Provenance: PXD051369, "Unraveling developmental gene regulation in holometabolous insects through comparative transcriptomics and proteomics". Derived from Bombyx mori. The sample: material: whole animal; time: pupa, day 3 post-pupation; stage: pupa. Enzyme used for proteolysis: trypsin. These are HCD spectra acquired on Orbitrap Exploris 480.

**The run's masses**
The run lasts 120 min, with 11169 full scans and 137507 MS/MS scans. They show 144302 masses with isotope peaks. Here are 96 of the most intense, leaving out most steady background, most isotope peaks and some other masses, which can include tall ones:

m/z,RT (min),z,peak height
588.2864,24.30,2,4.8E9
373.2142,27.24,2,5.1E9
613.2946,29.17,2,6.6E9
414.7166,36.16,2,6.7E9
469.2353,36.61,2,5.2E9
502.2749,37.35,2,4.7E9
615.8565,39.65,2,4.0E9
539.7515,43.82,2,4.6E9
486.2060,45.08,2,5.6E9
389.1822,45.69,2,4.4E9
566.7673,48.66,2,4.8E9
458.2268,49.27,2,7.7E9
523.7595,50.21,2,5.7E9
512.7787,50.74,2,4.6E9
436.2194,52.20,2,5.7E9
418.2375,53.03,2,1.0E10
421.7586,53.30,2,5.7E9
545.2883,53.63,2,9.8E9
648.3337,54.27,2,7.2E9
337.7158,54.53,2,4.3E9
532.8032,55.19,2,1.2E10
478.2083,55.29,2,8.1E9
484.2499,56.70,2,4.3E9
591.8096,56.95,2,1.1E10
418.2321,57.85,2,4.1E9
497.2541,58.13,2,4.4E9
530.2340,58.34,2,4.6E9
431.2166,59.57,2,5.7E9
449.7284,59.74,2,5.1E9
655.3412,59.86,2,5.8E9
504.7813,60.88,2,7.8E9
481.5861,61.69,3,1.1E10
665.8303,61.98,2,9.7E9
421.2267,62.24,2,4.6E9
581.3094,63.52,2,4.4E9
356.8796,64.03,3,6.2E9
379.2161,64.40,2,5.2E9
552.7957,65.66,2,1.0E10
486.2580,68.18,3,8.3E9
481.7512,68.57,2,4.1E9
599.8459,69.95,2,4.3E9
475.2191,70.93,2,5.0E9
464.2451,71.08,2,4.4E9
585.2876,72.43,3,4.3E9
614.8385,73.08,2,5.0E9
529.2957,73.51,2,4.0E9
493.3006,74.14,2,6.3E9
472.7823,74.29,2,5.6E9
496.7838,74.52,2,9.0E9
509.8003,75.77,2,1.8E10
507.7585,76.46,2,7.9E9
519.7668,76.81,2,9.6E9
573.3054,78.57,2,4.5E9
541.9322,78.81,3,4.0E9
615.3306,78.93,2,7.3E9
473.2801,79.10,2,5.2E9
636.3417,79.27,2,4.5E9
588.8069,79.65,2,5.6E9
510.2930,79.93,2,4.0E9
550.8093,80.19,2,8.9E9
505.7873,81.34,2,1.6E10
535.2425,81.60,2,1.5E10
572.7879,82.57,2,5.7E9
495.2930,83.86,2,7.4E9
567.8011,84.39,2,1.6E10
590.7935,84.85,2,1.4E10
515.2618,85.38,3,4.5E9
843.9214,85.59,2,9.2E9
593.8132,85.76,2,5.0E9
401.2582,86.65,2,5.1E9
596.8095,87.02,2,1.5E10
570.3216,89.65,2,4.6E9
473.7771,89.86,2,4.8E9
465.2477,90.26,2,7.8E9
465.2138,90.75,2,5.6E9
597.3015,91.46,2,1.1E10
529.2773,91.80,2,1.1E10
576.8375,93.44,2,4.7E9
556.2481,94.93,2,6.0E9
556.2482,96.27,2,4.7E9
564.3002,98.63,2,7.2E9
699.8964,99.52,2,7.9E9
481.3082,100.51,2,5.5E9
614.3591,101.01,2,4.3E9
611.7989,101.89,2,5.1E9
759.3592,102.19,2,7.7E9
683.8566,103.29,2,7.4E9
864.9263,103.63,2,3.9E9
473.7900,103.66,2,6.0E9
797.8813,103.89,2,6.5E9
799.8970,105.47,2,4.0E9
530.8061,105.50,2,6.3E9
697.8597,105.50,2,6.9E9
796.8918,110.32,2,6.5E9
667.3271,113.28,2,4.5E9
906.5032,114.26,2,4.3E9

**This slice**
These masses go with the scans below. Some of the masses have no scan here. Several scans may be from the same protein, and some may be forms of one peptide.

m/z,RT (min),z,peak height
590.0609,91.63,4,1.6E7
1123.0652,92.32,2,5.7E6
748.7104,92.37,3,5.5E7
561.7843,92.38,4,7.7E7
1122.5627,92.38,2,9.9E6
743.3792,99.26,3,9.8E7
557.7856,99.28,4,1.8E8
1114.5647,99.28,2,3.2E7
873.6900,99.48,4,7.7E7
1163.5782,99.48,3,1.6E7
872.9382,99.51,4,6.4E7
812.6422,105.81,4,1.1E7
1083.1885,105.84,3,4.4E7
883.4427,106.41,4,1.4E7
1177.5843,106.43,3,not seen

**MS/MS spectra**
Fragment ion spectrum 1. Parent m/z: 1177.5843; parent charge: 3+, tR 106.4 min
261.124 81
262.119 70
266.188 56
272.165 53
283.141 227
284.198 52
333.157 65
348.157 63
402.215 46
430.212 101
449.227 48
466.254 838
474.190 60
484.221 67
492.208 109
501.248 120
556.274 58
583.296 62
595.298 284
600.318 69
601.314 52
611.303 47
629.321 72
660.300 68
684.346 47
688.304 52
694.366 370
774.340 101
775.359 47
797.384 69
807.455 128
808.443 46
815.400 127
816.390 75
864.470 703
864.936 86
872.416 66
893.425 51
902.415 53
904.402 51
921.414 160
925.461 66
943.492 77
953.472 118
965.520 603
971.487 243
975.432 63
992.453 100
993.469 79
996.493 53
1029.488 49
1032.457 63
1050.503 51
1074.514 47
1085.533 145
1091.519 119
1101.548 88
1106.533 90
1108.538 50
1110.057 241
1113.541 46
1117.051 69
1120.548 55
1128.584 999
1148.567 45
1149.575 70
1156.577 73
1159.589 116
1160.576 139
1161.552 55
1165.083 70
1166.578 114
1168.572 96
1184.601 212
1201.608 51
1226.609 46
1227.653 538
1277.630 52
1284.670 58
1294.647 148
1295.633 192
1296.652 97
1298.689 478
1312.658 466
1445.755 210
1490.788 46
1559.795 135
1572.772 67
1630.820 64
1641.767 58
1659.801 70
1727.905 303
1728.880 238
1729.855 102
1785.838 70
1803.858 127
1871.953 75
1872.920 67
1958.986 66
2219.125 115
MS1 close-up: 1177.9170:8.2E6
Peaks accounted for: y4 (466.254), y5 (595.298), y6 (694.366), y7 (807.455), y8 (864.470), y9 (965.520), y10 (1128.584), y11 (1227.653), y12 (1298.689), y13 (1445.755), y14 (1559.795), y15 (1630.820), y16 (1727.905), y18 (1871.953), y19 (1958.986), y21 (2219.125), y21^2+ (1110.057), b2 (284.198), b5 (629.321), b6 (815.400), b7 (872.416), b8 (971.487), b9 (1085.533), b10 (1184.601), b11 (1312.658), b13 (1572.772), b14 (1659.801), b16 (1803.858), b20^2+ (1117.051), y4-17 (449.227), y10-17^2+ (556.274), y21-17^2+ (1101.548), y22-18^2+ (1165.083), b2-18 (266.188), b5-18 (611.303), b6-18 (797.384), b8-18 (953.472), b10-18 (1166.578), b11-18 (1294.647), b11-17 (1295.633), b16-18 (1785.838), b16-18^2+ (893.425), b20-17^2+ (1108.538), a8 (943.492), a11 (1284.670), int. PY (261.124), int. NF (262.119), int. PAN (283.141), int. ANF (333.157), int. PYS (348.157), int. PANF (430.212), int. PYSGS (492.208), int. PANFA (501.248), int. PANFAV (600.318)
Top hit: [Acetyl]-LKSEEWGVNVQPYSGSPANFAVYTGIVEPHGR
Probability: 80%

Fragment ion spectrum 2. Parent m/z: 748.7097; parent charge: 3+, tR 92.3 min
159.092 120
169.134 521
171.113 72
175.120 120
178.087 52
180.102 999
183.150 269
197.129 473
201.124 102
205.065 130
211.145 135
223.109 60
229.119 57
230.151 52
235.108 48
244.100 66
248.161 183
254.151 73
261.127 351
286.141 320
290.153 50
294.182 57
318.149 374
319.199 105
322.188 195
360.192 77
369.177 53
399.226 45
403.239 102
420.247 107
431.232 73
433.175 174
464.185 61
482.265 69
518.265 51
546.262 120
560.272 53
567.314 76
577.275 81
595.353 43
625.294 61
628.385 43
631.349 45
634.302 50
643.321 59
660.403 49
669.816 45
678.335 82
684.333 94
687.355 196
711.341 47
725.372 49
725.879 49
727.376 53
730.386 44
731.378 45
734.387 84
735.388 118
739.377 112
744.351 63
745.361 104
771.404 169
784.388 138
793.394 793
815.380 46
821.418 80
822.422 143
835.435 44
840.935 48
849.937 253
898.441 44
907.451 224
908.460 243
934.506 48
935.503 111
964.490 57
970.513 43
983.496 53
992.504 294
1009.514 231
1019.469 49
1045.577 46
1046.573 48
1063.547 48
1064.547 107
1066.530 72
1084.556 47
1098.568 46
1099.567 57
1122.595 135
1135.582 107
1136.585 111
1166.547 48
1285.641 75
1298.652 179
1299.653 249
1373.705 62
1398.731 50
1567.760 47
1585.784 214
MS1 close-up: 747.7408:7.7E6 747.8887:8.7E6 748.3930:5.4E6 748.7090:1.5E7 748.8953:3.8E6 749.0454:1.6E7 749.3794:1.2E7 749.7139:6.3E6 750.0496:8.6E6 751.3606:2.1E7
Peaks accounted for: y2 (248.161), y3 (319.199), y4 (420.247), y5 (567.314), y7 (771.404), y8 (908.460), y9 (1009.514), y10 (1122.595), y13 (1373.705), y13^2+ (687.355), y15 (1585.784), y15^2+ (793.394), y16^2+ (849.937), y17^2+ (907.451), y19^2+ (992.504), b2 (261.127), b3 (318.149), b4 (431.232), b5 (546.262), y2-18 (230.151), y12-17 (1299.653), y15-18 (1567.760), y15-18^2+ (784.388), y16-18^2+ (840.935), y17-18^2+ (898.441), y19-18^2+ (983.496), b2-64 (197.129), b3-64 (254.151), b5-64 (482.265), a3 (290.153), a4 (403.239), a5 (518.265), precursor-64^3+ (727.376), int. GL (171.113), int. LP-28 (183.150), int. LD-28 (201.124), int. M[Oxidation]G (205.065), int. LP (211.145), int. LD (229.119), int. GLD (286.141), int. GLDL (399.226), int. M[Oxidation]GLD (433.175), int. PDGGHL (577.275)
Top hit: IM[Oxidation]GLDLPDGGHLTHGFFTATK
Probability: 99%

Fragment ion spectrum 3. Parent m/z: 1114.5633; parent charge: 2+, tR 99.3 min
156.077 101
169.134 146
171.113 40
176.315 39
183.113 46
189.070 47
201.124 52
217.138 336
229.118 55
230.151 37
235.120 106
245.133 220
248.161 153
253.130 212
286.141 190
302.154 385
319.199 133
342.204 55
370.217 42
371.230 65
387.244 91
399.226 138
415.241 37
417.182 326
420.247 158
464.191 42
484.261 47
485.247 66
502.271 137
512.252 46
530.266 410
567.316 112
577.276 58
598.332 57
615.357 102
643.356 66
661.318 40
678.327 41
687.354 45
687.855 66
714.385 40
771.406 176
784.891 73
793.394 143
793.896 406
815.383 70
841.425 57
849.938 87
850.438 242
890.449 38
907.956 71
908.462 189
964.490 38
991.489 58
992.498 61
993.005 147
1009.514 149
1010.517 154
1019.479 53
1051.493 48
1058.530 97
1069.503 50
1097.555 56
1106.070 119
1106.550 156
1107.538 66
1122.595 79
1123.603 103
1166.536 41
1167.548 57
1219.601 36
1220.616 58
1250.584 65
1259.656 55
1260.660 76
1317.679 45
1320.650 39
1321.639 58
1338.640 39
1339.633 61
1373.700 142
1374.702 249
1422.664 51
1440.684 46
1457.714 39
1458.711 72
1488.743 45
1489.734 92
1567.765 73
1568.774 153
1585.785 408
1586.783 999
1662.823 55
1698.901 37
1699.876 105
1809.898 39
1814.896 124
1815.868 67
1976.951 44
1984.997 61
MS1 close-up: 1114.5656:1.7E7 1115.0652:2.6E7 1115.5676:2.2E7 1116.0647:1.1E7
Relative to scan 2, the neutral mass is about 16.00 Da lighter. The peaks in common include that scan's y9, y10, y13, y13^2+, y15, y15^2+, y16^2+ and y19^2+. Moved by the same mass: that scan's b2 to 245.133, b3 to 302.154, b4 to 415.241, b5 to 530.266.
Peaks accounted for: y2 (248.161), y3 (319.199), y4 (420.247), y5 (567.316), y6 (714.385), y7 (771.406), y8 (908.462), y9 (1009.514), y10 (1122.595), y11 (1259.656), y13 (1373.700), y13^2+ (687.354), y15 (1585.785), y15^2+ (793.394), y16^2+ (849.938), y19^2+ (992.498), b2 (245.133), b3 (302.154), b4 (415.241), b5 (530.266), b6 (643.356), b14 (1457.714), y2-18 (230.151), y8-18 (890.449), y15-18 (1567.765), y16-17^2+ (841.425), b5-18 (512.252), a2 (217.138), a4 (387.244), a5 (502.271), a6 (615.357), int. GL (171.113), int. MG (189.070), int. LD-28 (201.124), int. LD (229.118), int. GLD (286.141), int. LDL (342.204), int. GLDL (399.226), int. MGLD (417.182), int. PDGGH (464.191), int. PDGGHL (577.276), y13^2+ iso1 (687.855), y9 iso1 (1010.517), y10 iso1 (1123.603), y11 iso1 (1260.660)
Top hit: IMGLDLPDGGHLTHGFFTATK
Probability: 99%

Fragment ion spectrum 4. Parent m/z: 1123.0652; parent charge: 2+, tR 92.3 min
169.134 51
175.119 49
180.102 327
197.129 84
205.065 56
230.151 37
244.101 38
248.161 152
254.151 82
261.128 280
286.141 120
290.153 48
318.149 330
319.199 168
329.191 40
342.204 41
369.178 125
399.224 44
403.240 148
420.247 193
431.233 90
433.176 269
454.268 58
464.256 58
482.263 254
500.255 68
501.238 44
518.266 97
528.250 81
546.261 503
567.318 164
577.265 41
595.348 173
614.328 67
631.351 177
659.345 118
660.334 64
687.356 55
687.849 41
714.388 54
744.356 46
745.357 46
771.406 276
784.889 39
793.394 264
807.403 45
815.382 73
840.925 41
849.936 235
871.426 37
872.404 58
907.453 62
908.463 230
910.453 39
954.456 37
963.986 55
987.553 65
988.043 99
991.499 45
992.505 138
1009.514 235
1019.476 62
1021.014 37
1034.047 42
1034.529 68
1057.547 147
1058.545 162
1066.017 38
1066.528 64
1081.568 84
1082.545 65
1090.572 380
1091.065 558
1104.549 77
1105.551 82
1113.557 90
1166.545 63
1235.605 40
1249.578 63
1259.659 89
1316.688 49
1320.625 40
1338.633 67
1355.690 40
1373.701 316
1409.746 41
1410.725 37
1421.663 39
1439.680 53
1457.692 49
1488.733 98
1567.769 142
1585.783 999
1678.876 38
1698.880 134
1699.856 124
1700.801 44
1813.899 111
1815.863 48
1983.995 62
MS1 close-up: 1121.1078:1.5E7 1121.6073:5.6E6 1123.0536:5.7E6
Peaks accounted for: y2 (248.161), y3 (319.199), y4 (420.247), y5 (567.318), y6 (714.388), y7 (771.406), y8 (908.463), y9 (1009.514), y11 (1259.659), y12 (1316.688), y13 (1373.701), y13^2+ (687.356), y14 (1488.733), y15 (1585.783), y15^2+ (793.394), y16 (1698.880), y16^2+ (849.936), y17 (1813.899), y17^2+ (907.453), y18^2+ (963.986), y19 (1983.995), y19^2+ (992.505), y20^2+ (1066.017), b2 (261.128), b3 (318.149), b4 (431.233), b5 (546.261), b6 (659.345), b8 (871.426), b12 (1235.605), y2-18 (230.151), y9-18 (991.499), y13-18 (1355.690), y15-18 (1567.769), y15-17^2+ (784.889), y16-18^2+ (840.925), b2-64 (197.129), b3-64 (254.151), b5-64 (482.263), b5-18 (528.250), b6-64 (595.348), b18-18^2+ (954.456), a3 (290.153), a4 (403.240), a5 (518.266), a6 (631.351), precursor-64^2+ (1090.572), precursor-18^2+ (1113.557), int. M[Oxidation]G (205.065), int. GLD (286.141), int. LDL (342.204), int. GLDL (399.224), int. M[Oxidation]GLD (433.176), y20^2+ iso1 (1066.528), precursor-64^2+ iso1 (1091.065)
Top hit: IM[Oxidation]GLDLPDGGHLTHGFFTATK selected as M+1
Probability: 99%

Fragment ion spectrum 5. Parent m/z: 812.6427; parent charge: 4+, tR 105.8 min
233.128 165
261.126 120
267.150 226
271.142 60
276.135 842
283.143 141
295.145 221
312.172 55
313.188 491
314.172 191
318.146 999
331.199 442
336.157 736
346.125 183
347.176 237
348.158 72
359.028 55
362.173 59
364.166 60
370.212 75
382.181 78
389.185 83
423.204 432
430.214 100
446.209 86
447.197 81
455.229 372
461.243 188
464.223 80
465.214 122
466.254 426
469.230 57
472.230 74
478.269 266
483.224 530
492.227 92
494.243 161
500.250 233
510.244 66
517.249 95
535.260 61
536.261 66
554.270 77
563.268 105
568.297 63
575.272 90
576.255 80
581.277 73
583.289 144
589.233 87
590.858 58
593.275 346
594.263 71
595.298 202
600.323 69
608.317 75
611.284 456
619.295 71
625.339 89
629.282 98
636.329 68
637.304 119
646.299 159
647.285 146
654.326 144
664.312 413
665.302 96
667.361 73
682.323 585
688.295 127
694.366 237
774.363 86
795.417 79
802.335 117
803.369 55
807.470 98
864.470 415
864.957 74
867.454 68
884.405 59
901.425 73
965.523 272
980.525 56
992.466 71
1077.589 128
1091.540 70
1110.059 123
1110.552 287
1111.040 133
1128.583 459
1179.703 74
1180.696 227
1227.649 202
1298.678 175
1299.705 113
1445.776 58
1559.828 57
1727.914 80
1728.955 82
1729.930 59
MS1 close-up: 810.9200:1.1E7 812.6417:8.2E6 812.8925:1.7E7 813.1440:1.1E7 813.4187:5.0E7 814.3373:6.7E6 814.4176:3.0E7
Peaks accounted for: y4 (466.254), y5 (595.298), y6 (694.366), y8 (864.470), y9 (965.523), y10 (1128.583), y11 (1227.649), y12 (1298.678), y13 (1445.776), y16 (1727.914), y21^2+ (1110.059), b3 (346.125), b5 (589.233), b6 (688.295), b7 (802.335), y21^2+ iso1 (1110.552)
Top hit: SEEWGVNVQPYSGSPANFAVYTGIVEPHGR
Probability: 99%

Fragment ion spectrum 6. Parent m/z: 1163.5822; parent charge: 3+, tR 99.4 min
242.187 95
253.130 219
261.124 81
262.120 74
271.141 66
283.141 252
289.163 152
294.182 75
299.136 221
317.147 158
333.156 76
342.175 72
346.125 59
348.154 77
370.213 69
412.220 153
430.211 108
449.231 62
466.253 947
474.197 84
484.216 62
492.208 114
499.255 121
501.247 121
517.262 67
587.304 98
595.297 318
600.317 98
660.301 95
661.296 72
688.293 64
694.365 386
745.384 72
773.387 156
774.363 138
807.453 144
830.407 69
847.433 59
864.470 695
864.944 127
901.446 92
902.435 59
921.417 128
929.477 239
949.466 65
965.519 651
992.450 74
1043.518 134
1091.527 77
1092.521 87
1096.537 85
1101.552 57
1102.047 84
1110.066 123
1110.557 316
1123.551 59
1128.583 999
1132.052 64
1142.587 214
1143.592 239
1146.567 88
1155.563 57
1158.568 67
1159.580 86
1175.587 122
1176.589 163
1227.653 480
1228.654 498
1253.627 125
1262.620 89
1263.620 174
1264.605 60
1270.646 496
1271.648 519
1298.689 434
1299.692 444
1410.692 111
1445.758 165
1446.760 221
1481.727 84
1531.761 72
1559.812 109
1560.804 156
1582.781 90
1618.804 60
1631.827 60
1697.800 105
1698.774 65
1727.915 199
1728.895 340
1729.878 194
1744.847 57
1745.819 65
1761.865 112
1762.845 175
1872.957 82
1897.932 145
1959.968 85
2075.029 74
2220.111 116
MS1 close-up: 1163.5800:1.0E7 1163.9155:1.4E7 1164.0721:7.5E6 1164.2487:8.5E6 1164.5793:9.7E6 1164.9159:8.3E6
Relative to scan 5, the neutral mass is about 241.18 Da heavier. The peaks in common include scan 5's y5, y6, y8, y9, y10, y11, y12 and y13. Shifted by that mass: scan 5's b3 to 587.304 (b5 here), b5 to 830.407 (b7 here), b6 to 929.477 (b8 here), b7 to 1043.518 (b9 here).
Peaks accounted for: y4 (466.253), y5 (595.297), y6 (694.365), y7 (807.453), y8 (864.470), y9 (965.519), y10 (1128.583), y11 (1227.653), y12 (1298.689), y13 (1445.758), y14 (1559.812), b2 (242.187), b5 (587.304), b6 (773.387), b7 (830.407), b8 (929.477), b9 (1043.518), b10 (1142.587), b11 (1270.646), b16 (1761.865), b23^2+ (1262.620), y4-17 (449.231), b11-17 (1253.627), int. PY (261.124), int. NF (262.120), int. GVN (271.141), int. PAN (283.141), int. ANF (333.156), int. NVQ (342.175), int. SEE (346.125), int. PYS (348.154), int. PANF (430.211), int. PYSGS (492.208), int. PANFA (501.247), int. PANFAV (600.317), b10 iso1 (1143.592), y11 iso1 (1228.654), b11 iso1 (1271.648), y12 iso1 (1299.692), y13 iso1 (1446.760), y14 iso1 (1560.804)
Top hit: LKSEEWGVNVQPYSGSPANFAVYTGIVEPHGR
Probability: 99%

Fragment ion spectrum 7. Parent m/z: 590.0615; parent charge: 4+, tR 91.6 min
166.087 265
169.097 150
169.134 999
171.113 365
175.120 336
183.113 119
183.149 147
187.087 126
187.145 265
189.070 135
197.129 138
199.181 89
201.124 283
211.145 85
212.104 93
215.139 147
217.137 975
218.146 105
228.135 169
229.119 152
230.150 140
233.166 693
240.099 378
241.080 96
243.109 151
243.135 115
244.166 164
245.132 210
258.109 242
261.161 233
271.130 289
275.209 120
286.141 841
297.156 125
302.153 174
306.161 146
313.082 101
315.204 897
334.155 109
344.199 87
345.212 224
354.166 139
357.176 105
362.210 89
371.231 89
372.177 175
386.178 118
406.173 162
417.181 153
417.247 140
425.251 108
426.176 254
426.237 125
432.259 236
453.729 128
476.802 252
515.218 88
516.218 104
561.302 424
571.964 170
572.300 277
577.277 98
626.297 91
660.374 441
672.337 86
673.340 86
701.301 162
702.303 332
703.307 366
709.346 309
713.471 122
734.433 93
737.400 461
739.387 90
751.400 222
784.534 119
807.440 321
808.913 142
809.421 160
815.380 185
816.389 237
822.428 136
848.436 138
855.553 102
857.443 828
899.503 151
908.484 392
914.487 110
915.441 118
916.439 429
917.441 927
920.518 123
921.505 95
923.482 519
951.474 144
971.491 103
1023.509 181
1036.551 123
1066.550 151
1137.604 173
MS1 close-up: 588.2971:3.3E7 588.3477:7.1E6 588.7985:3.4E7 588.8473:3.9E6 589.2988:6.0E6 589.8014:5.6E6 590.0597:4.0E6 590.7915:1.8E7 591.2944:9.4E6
Peaks accounted for: y2 (275.209), y8 (899.503), y9 (1036.551), y10 (1137.604), y14^2+ (751.400), y15^2+ (808.913), y16^2+ (857.443), y16^3+ (571.964), y18^2+ (971.491), b2 (245.132), b3 (302.153), y16-18^2+ (848.436), b10-18 (951.474), a2 (217.137), y16^3+ iso1 (572.300), y15^2+ iso1 (809.421)
Top hit: IMGLDLPDGGHLTHGFFTATKK selected as M+1
Probability: 90%

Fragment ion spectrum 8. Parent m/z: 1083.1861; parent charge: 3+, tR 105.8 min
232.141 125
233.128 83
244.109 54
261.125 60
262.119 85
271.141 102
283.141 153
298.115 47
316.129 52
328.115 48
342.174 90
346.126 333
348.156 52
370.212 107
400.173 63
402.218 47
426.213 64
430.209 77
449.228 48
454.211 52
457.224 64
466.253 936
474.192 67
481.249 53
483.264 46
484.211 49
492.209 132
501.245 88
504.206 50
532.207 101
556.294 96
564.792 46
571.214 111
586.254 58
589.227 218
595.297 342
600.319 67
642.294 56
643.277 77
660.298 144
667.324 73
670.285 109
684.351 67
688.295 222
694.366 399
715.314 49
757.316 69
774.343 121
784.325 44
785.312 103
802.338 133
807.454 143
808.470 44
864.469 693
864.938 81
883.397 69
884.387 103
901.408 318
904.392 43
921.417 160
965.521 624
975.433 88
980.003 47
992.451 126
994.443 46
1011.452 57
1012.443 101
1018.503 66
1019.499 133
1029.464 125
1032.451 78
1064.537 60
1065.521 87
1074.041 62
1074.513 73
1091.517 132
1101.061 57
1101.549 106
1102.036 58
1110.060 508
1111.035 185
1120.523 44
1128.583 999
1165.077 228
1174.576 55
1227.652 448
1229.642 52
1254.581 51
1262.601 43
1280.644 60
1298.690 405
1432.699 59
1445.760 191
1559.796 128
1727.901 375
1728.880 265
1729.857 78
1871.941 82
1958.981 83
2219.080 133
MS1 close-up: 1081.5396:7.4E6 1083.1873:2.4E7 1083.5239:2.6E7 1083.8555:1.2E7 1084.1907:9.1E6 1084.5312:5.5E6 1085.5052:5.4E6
The same neutral mass as scan 5, in a different charge state and at about the same time. Shared peaks include that scan's y8, y9, y10, y11, y12, y13, y16 and y21^2+.
Peaks accounted for: y2 (232.141), y4 (466.253), y5 (595.297), y6 (694.366), y7 (807.454), y8 (864.469), y9 (965.521), y9^2+ (483.264), y10 (1128.583), y10^2+ (564.792), y11 (1227.652), y12 (1298.690), y13 (1445.760), y14 (1559.796), y16 (1727.901), y18 (1871.941), y19 (1958.981), y21 (2219.080), y21^2+ (1110.060), y24^2+ (1280.644), b3 (346.126), b4 (532.207), b5 (589.227), b6 (688.295), b7 (802.338), b8 (901.408), b9 (1029.464), y4-17 (449.228), y22-18^2+ (1165.077), b3-18 (328.115), b5-18 (571.214), b6-18 (670.285), b7-18 (784.325), b7-17 (785.312), b8-18 (883.397), b8-17 (884.387), b9-18 (1011.452), b9-17 (1012.443), a6 (660.298), a7 (774.343), int. PY-28 (233.128), int. WG (244.109), int. PY (261.125), int. NF (262.119), int. GVN (271.141), int. PAN (283.141), int. EW (316.129), int. PYS (348.156), int. GVNV (370.212), int. PANF (430.209), int. WGVN (457.224), int. FAVY (481.249), int. PYSGS (492.209), int. PANFA (501.245), int. PANFAV (600.319)
Top hit: SEEWGVNVQPYSGSPANFAVYTGIVEPHGR
Probability: 99%

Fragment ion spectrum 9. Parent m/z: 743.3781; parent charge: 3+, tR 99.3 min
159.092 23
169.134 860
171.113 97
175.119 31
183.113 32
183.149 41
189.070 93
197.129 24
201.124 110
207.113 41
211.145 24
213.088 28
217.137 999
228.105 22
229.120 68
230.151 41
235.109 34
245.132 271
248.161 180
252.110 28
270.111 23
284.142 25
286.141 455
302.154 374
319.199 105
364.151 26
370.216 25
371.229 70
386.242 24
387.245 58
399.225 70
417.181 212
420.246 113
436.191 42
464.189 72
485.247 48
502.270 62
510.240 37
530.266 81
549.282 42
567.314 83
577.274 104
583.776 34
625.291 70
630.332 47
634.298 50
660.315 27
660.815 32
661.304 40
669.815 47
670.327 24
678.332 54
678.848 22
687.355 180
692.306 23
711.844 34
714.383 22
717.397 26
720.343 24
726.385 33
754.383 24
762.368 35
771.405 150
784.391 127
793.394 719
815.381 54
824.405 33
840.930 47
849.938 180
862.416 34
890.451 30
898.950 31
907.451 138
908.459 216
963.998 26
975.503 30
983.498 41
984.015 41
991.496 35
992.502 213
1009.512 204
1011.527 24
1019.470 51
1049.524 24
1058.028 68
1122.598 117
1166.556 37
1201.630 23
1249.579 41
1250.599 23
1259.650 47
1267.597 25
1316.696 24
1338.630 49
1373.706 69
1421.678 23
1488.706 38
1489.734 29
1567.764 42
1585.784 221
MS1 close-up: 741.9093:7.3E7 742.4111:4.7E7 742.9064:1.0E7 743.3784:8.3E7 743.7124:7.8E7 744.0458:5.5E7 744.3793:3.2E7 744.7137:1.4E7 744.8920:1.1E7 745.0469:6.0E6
The same neutral mass as scan 3, in a different charge state and at about the same time. Recurring here: scan 3's y10, y11, y13, y13^2+, y15, y15^2+, y16^2+ and y19^2+.
Peaks accounted for: y2 (248.161), y3 (319.199), y4 (420.246), y5 (567.314), y6 (714.383), y7 (771.405), y8 (908.459), y9 (1009.512), y10 (1122.598), y11 (1259.650), y11^2+ (630.332), y13 (1373.706), y13^2+ (687.355), y15 (1585.784), y15^2+ (793.394), y16^2+ (849.938), y17^2+ (907.451), y18^2+ (963.998), y19^2+ (992.502), y20^2+ (1058.028), b2 (245.132), b3 (302.154), b5 (530.266), y2-18 (230.151), y7-17 (754.383), y8-18 (890.451), y9-18 (991.496), y13-17^2+ (678.848), y15-18 (1567.764), y15-18^2+ (784.391), y16-18^2+ (840.930), y19-18^2+ (983.498), b3-18 (284.142), a2 (217.137), a5 (502.270), int. GL (171.113), int. LP-28 (183.149), int. MG (189.070), int. LD-28 (201.124), int. LP (211.145), int. PD (213.088), int. LD (229.120), int. GGH (252.110), int. PDG (270.111), int. GLD (286.141), int. GLDL (399.225), int. MGLD (417.181), int. PDGGH (464.189), int. PDGGHL (577.274)
Top hit: IMGLDLPDGGHLTHGFFTATK
Probability: 99%

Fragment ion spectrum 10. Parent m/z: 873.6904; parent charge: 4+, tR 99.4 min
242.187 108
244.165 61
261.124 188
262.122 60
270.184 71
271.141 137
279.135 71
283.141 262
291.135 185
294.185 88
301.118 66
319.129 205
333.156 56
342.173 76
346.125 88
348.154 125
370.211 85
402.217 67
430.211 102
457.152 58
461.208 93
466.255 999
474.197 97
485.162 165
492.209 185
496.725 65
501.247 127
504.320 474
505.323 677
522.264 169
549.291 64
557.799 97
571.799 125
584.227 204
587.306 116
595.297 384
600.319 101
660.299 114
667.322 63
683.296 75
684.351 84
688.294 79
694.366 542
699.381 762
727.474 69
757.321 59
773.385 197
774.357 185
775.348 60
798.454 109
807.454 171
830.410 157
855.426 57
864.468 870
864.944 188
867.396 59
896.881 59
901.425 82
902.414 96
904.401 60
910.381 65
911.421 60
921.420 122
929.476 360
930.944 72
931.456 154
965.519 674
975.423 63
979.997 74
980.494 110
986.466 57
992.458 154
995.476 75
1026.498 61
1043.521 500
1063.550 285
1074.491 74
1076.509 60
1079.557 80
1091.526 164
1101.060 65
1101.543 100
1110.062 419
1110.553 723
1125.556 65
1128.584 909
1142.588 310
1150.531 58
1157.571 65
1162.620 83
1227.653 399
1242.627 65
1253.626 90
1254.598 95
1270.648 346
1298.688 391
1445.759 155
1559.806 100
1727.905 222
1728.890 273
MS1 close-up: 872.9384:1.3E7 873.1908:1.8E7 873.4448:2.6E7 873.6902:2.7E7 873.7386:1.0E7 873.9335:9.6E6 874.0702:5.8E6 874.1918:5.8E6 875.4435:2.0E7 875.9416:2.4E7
Peaks accounted for: y4 (466.255), y5 (595.297), y6 (694.366), y7 (807.454), y8 (864.468), y9 (965.519), y10 (1128.584), y11 (1227.653), y12 (1298.688), y13 (1445.759), y14 (1559.806), y16 (1727.905), y19^2+ (979.997), y21^2+ (1110.062), b2 (242.187), b5 (587.306), b6 (773.385), b7 (830.410), b8 (929.476), b9 (1043.521), b9^2+ (522.264), b10 (1142.588), b10^2+ (571.799), b11 (1270.648), b12^2+ (684.351), y21-17^2+ (1101.543), b9-17 (1026.498), b10-17 (1125.556), b11-17 (1253.626), int. PY (261.124), int. NF (262.122), int. GIV (270.184), int. GVN (271.141), int. PAN (283.141), int. ANF (333.156), int. SEE (346.125), int. PYS (348.154), int. GVNV (370.211), int. PANF (430.211), int. PYSGS (492.209), int. PANFA (501.247), int. PANFAV (600.319), y19^2+ iso1 (980.494)
Top hit: LKSEEWGVNVQPYSGSPANFAVYTGIVEPHGR selected as M+3
Probability: 95%
Next best: LKSEEWGVNVQPYSGSPAN[Deamidated]FAVYTGIVEPHGR selected as M+2 (confidence 5%)
Deamidation and a 13C precursor both add about 1 Da.

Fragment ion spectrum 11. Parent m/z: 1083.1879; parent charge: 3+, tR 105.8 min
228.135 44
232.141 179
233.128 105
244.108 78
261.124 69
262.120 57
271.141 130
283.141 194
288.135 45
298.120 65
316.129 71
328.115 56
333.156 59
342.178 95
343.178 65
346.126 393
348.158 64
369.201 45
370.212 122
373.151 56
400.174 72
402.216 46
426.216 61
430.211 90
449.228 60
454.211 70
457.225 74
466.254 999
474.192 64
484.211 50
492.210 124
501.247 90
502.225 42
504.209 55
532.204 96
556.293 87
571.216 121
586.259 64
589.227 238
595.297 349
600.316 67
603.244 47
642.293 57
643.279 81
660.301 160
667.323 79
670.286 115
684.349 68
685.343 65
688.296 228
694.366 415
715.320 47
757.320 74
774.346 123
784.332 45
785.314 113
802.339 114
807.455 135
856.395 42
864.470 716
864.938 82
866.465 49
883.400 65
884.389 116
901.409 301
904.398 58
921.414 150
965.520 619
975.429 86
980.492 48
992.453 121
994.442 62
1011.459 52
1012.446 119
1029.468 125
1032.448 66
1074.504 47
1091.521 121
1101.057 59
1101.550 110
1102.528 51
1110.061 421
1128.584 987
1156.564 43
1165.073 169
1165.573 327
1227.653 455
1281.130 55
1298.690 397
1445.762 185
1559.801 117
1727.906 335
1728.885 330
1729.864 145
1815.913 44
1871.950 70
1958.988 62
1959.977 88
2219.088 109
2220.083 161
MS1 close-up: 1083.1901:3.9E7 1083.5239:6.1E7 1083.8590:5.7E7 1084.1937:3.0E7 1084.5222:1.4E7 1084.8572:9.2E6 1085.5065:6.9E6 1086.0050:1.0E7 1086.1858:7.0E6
The same neutral mass as scan 5, in a different charge state and at about the same time. The peaks in common include scan 5's y8, y9, y10, y11, y12, y13, y16 and y21^2+.
Peaks accounted for: y2 (232.141), y3 (369.201), y4 (466.254), y5 (595.297), y6 (694.366), y7 (807.455), y8 (864.470), y9 (965.520), y10 (1128.584), y11 (1227.653), y12 (1298.690), y13 (1445.762), y14 (1559.801), y16 (1727.906), y18 (1871.950), y19 (1958.988), y21 (2219.088), y21^2+ (1110.061), b3 (346.126), b4 (532.204), b5 (589.227), b6 (688.296), b7 (802.339), b8 (901.409), b9 (1029.468), y4-17 (449.228), y22-18^2+ (1165.073), y22-17^2+ (1165.573), b3-18 (328.115), b5-18 (571.216), b6-18 (670.286), b7-18 (784.332), b7-17 (785.314), b8-18 (883.400), b8-17 (884.389), b9-18 (1011.459), b9-17 (1012.446), a4 (504.209), a6 (660.301), a7 (774.346), int. VQ (228.135), int. PY-28 (233.128), int. WG (244.108), int. PY (261.124), int. NF (262.120), int. GVN (271.141), int. PAN (283.141), int. EW-28 (288.135), int. EW-18 (298.120), int. EW (316.129), int. ANF (333.156), int. NVQ (342.178), int. WGV (343.178), int. PYS (348.158), int. GVNV (370.212), int. EWG (373.151), int. PANF (430.211), int. WGVN (457.225), int. PYSGS (492.210), int. PANFA (501.247), int. PANFAV (600.316), y19 iso1 (1959.977), y21 iso1 (2220.083)
Top hit: SEEWGVNVQPYSGSPANFAVYTGIVEPHGR
Probability: 99%

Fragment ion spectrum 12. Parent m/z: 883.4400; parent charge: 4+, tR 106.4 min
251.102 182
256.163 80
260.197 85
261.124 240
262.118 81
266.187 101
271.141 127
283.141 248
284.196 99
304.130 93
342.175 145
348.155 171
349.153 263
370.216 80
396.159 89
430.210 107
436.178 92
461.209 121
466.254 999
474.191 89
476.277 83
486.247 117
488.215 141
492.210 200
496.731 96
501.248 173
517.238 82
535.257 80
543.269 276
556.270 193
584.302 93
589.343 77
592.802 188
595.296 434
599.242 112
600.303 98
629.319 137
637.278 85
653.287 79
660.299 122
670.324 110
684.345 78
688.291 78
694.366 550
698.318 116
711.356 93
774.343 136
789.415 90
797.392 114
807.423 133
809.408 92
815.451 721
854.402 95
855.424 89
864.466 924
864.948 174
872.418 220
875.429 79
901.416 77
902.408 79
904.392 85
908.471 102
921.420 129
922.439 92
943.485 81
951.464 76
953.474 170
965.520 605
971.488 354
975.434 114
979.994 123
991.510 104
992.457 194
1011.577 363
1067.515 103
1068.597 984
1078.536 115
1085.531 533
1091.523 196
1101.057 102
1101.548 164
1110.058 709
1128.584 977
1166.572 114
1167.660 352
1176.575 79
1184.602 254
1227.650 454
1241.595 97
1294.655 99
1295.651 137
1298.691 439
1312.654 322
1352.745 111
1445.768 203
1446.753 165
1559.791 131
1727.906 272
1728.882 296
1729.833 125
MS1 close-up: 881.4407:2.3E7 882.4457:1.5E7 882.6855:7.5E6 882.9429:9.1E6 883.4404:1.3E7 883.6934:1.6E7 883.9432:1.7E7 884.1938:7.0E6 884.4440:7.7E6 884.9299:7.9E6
Compared with scan 6, the neutral mass is about 42.01 Da heavier. The peaks in common include that scan's y6, y8, y9, y10, y11, y12, y13 and y14. Shifted by that mass: that scan's b2 to 284.196, b5 to 629.319, b7 to 872.418, b8 to 971.488, b9 to 1085.531.
Peaks accounted for: y4 (466.254), y5 (595.296), y6 (694.366), y8 (864.466), y9 (965.520), y10 (1128.584), y11 (1227.650), y12 (1298.691), y13 (1445.768), y14 (1559.791), y16 (1727.906), y19^2+ (979.994), y21^2+ (1110.058), b2 (284.196), b5 (629.319), b7 (872.418), b8 (971.488), b8^2+ (486.247), b9 (1085.531), b9^2+ (543.269), b10 (1184.602), b10^2+ (592.802), b11 (1312.654), y21-18^2+ (1101.057), y21-17^2+ (1101.548), b2-18 (266.187), b6-18 (797.392), b7-18 (854.402), b8-18 (953.474), b9-18 (1067.515), b11-18 (1294.655), int. YS (251.102), int. PY (261.124), int. NF (262.118), int. GVN (271.141), int. PAN (283.141), int. PYS (348.155), int. PANF (430.210), int. PYSGS (492.210), int. PANFA (501.248), b11-18 iso1 (1295.651)
Top hit: [Acetyl]-LKSEEWGVNVQPYSGSPANFAVYTGIVEPHGR
Probability: 65%

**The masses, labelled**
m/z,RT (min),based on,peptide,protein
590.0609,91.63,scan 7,IMGLDLPDGGHLTHGFFTATKK selected as M+1,Serine hydroxymethyltransferase (Q2F5L3)
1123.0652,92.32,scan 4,IM[Oxidation]GLDLPDGGHLTHGFFTATK selected as M+1,Serine hydroxymethyltransferase (Q2F5L3)
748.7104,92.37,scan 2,IM[Oxidation]GLDLPDGGHLTHGFFTATK,Serine hydroxymethyltransferase (Q2F5L3)
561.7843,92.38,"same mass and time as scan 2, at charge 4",IM[Oxidation]GLDLPDGGHLTHGFFTATK,Serine hydroxymethyltransferase (Q2F5L3)
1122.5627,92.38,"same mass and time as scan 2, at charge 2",IM[Oxidation]GLDLPDGGHLTHGFFTATK,Serine hydroxymethyltransferase (Q2F5L3)
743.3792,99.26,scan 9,IMGLDLPDGGHLTHGFFTATK,Serine hydroxymethyltransferase (Q2F5L3)
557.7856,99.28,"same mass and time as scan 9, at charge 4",IMGLDLPDGGHLTHGFFTATK,Serine hydroxymethyltransferase (Q2F5L3)
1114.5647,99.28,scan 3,IMGLDLPDGGHLTHGFFTATK,Serine hydroxymethyltransferase (Q2F5L3)
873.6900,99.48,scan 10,LKSEEWGVNVQPYSGSPANFAVYTGIVEPHGR selected as M+3,Serine hydroxymethyltransferase (Q2F5L3)
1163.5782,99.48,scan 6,LKSEEWGVNVQPYSGSPANFAVYTGIVEPHGR,Serine hydroxymethyltransferase (Q2F5L3)
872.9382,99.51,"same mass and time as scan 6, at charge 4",LKSEEWGVNVQPYSGSPANFAVYTGIVEPHGR,Serine hydroxymethyltransferase (Q2F5L3)
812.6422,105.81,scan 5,SEEWGVNVQPYSGSPANFAVYTGIVEPHGR,Serine hydroxymethyltransferase (Q2F5L3)
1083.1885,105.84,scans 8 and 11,SEEWGVNVQPYSGSPANFAVYTGIVEPHGR,Serine hydroxymethyltransferase (Q2F5L3)
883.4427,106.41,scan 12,[Acetyl]-LKSEEWGVNVQPYSGSPANFAVYTGIVEPHGR (uncertain),"Serine hydroxymethyltransferase (Q2F5L3), if the peptide is right"
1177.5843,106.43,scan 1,[Acetyl]-LKSEEWGVNVQPYSGSPANFAVYTGIVEPHGR (uncertain),"Serine hydroxymethyltransferase (Q2F5L3), if the peptide is right"

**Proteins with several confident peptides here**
- Scans 2, 3, 4, 5, 6, 7, 8, 9, 10 and 11: 4 peptides of Serine hydroxymethyltransferase (692975, Q2F5L3). These scans cover residues 90-143 of its 465 residues. Scans 1 and 12 may belong here too.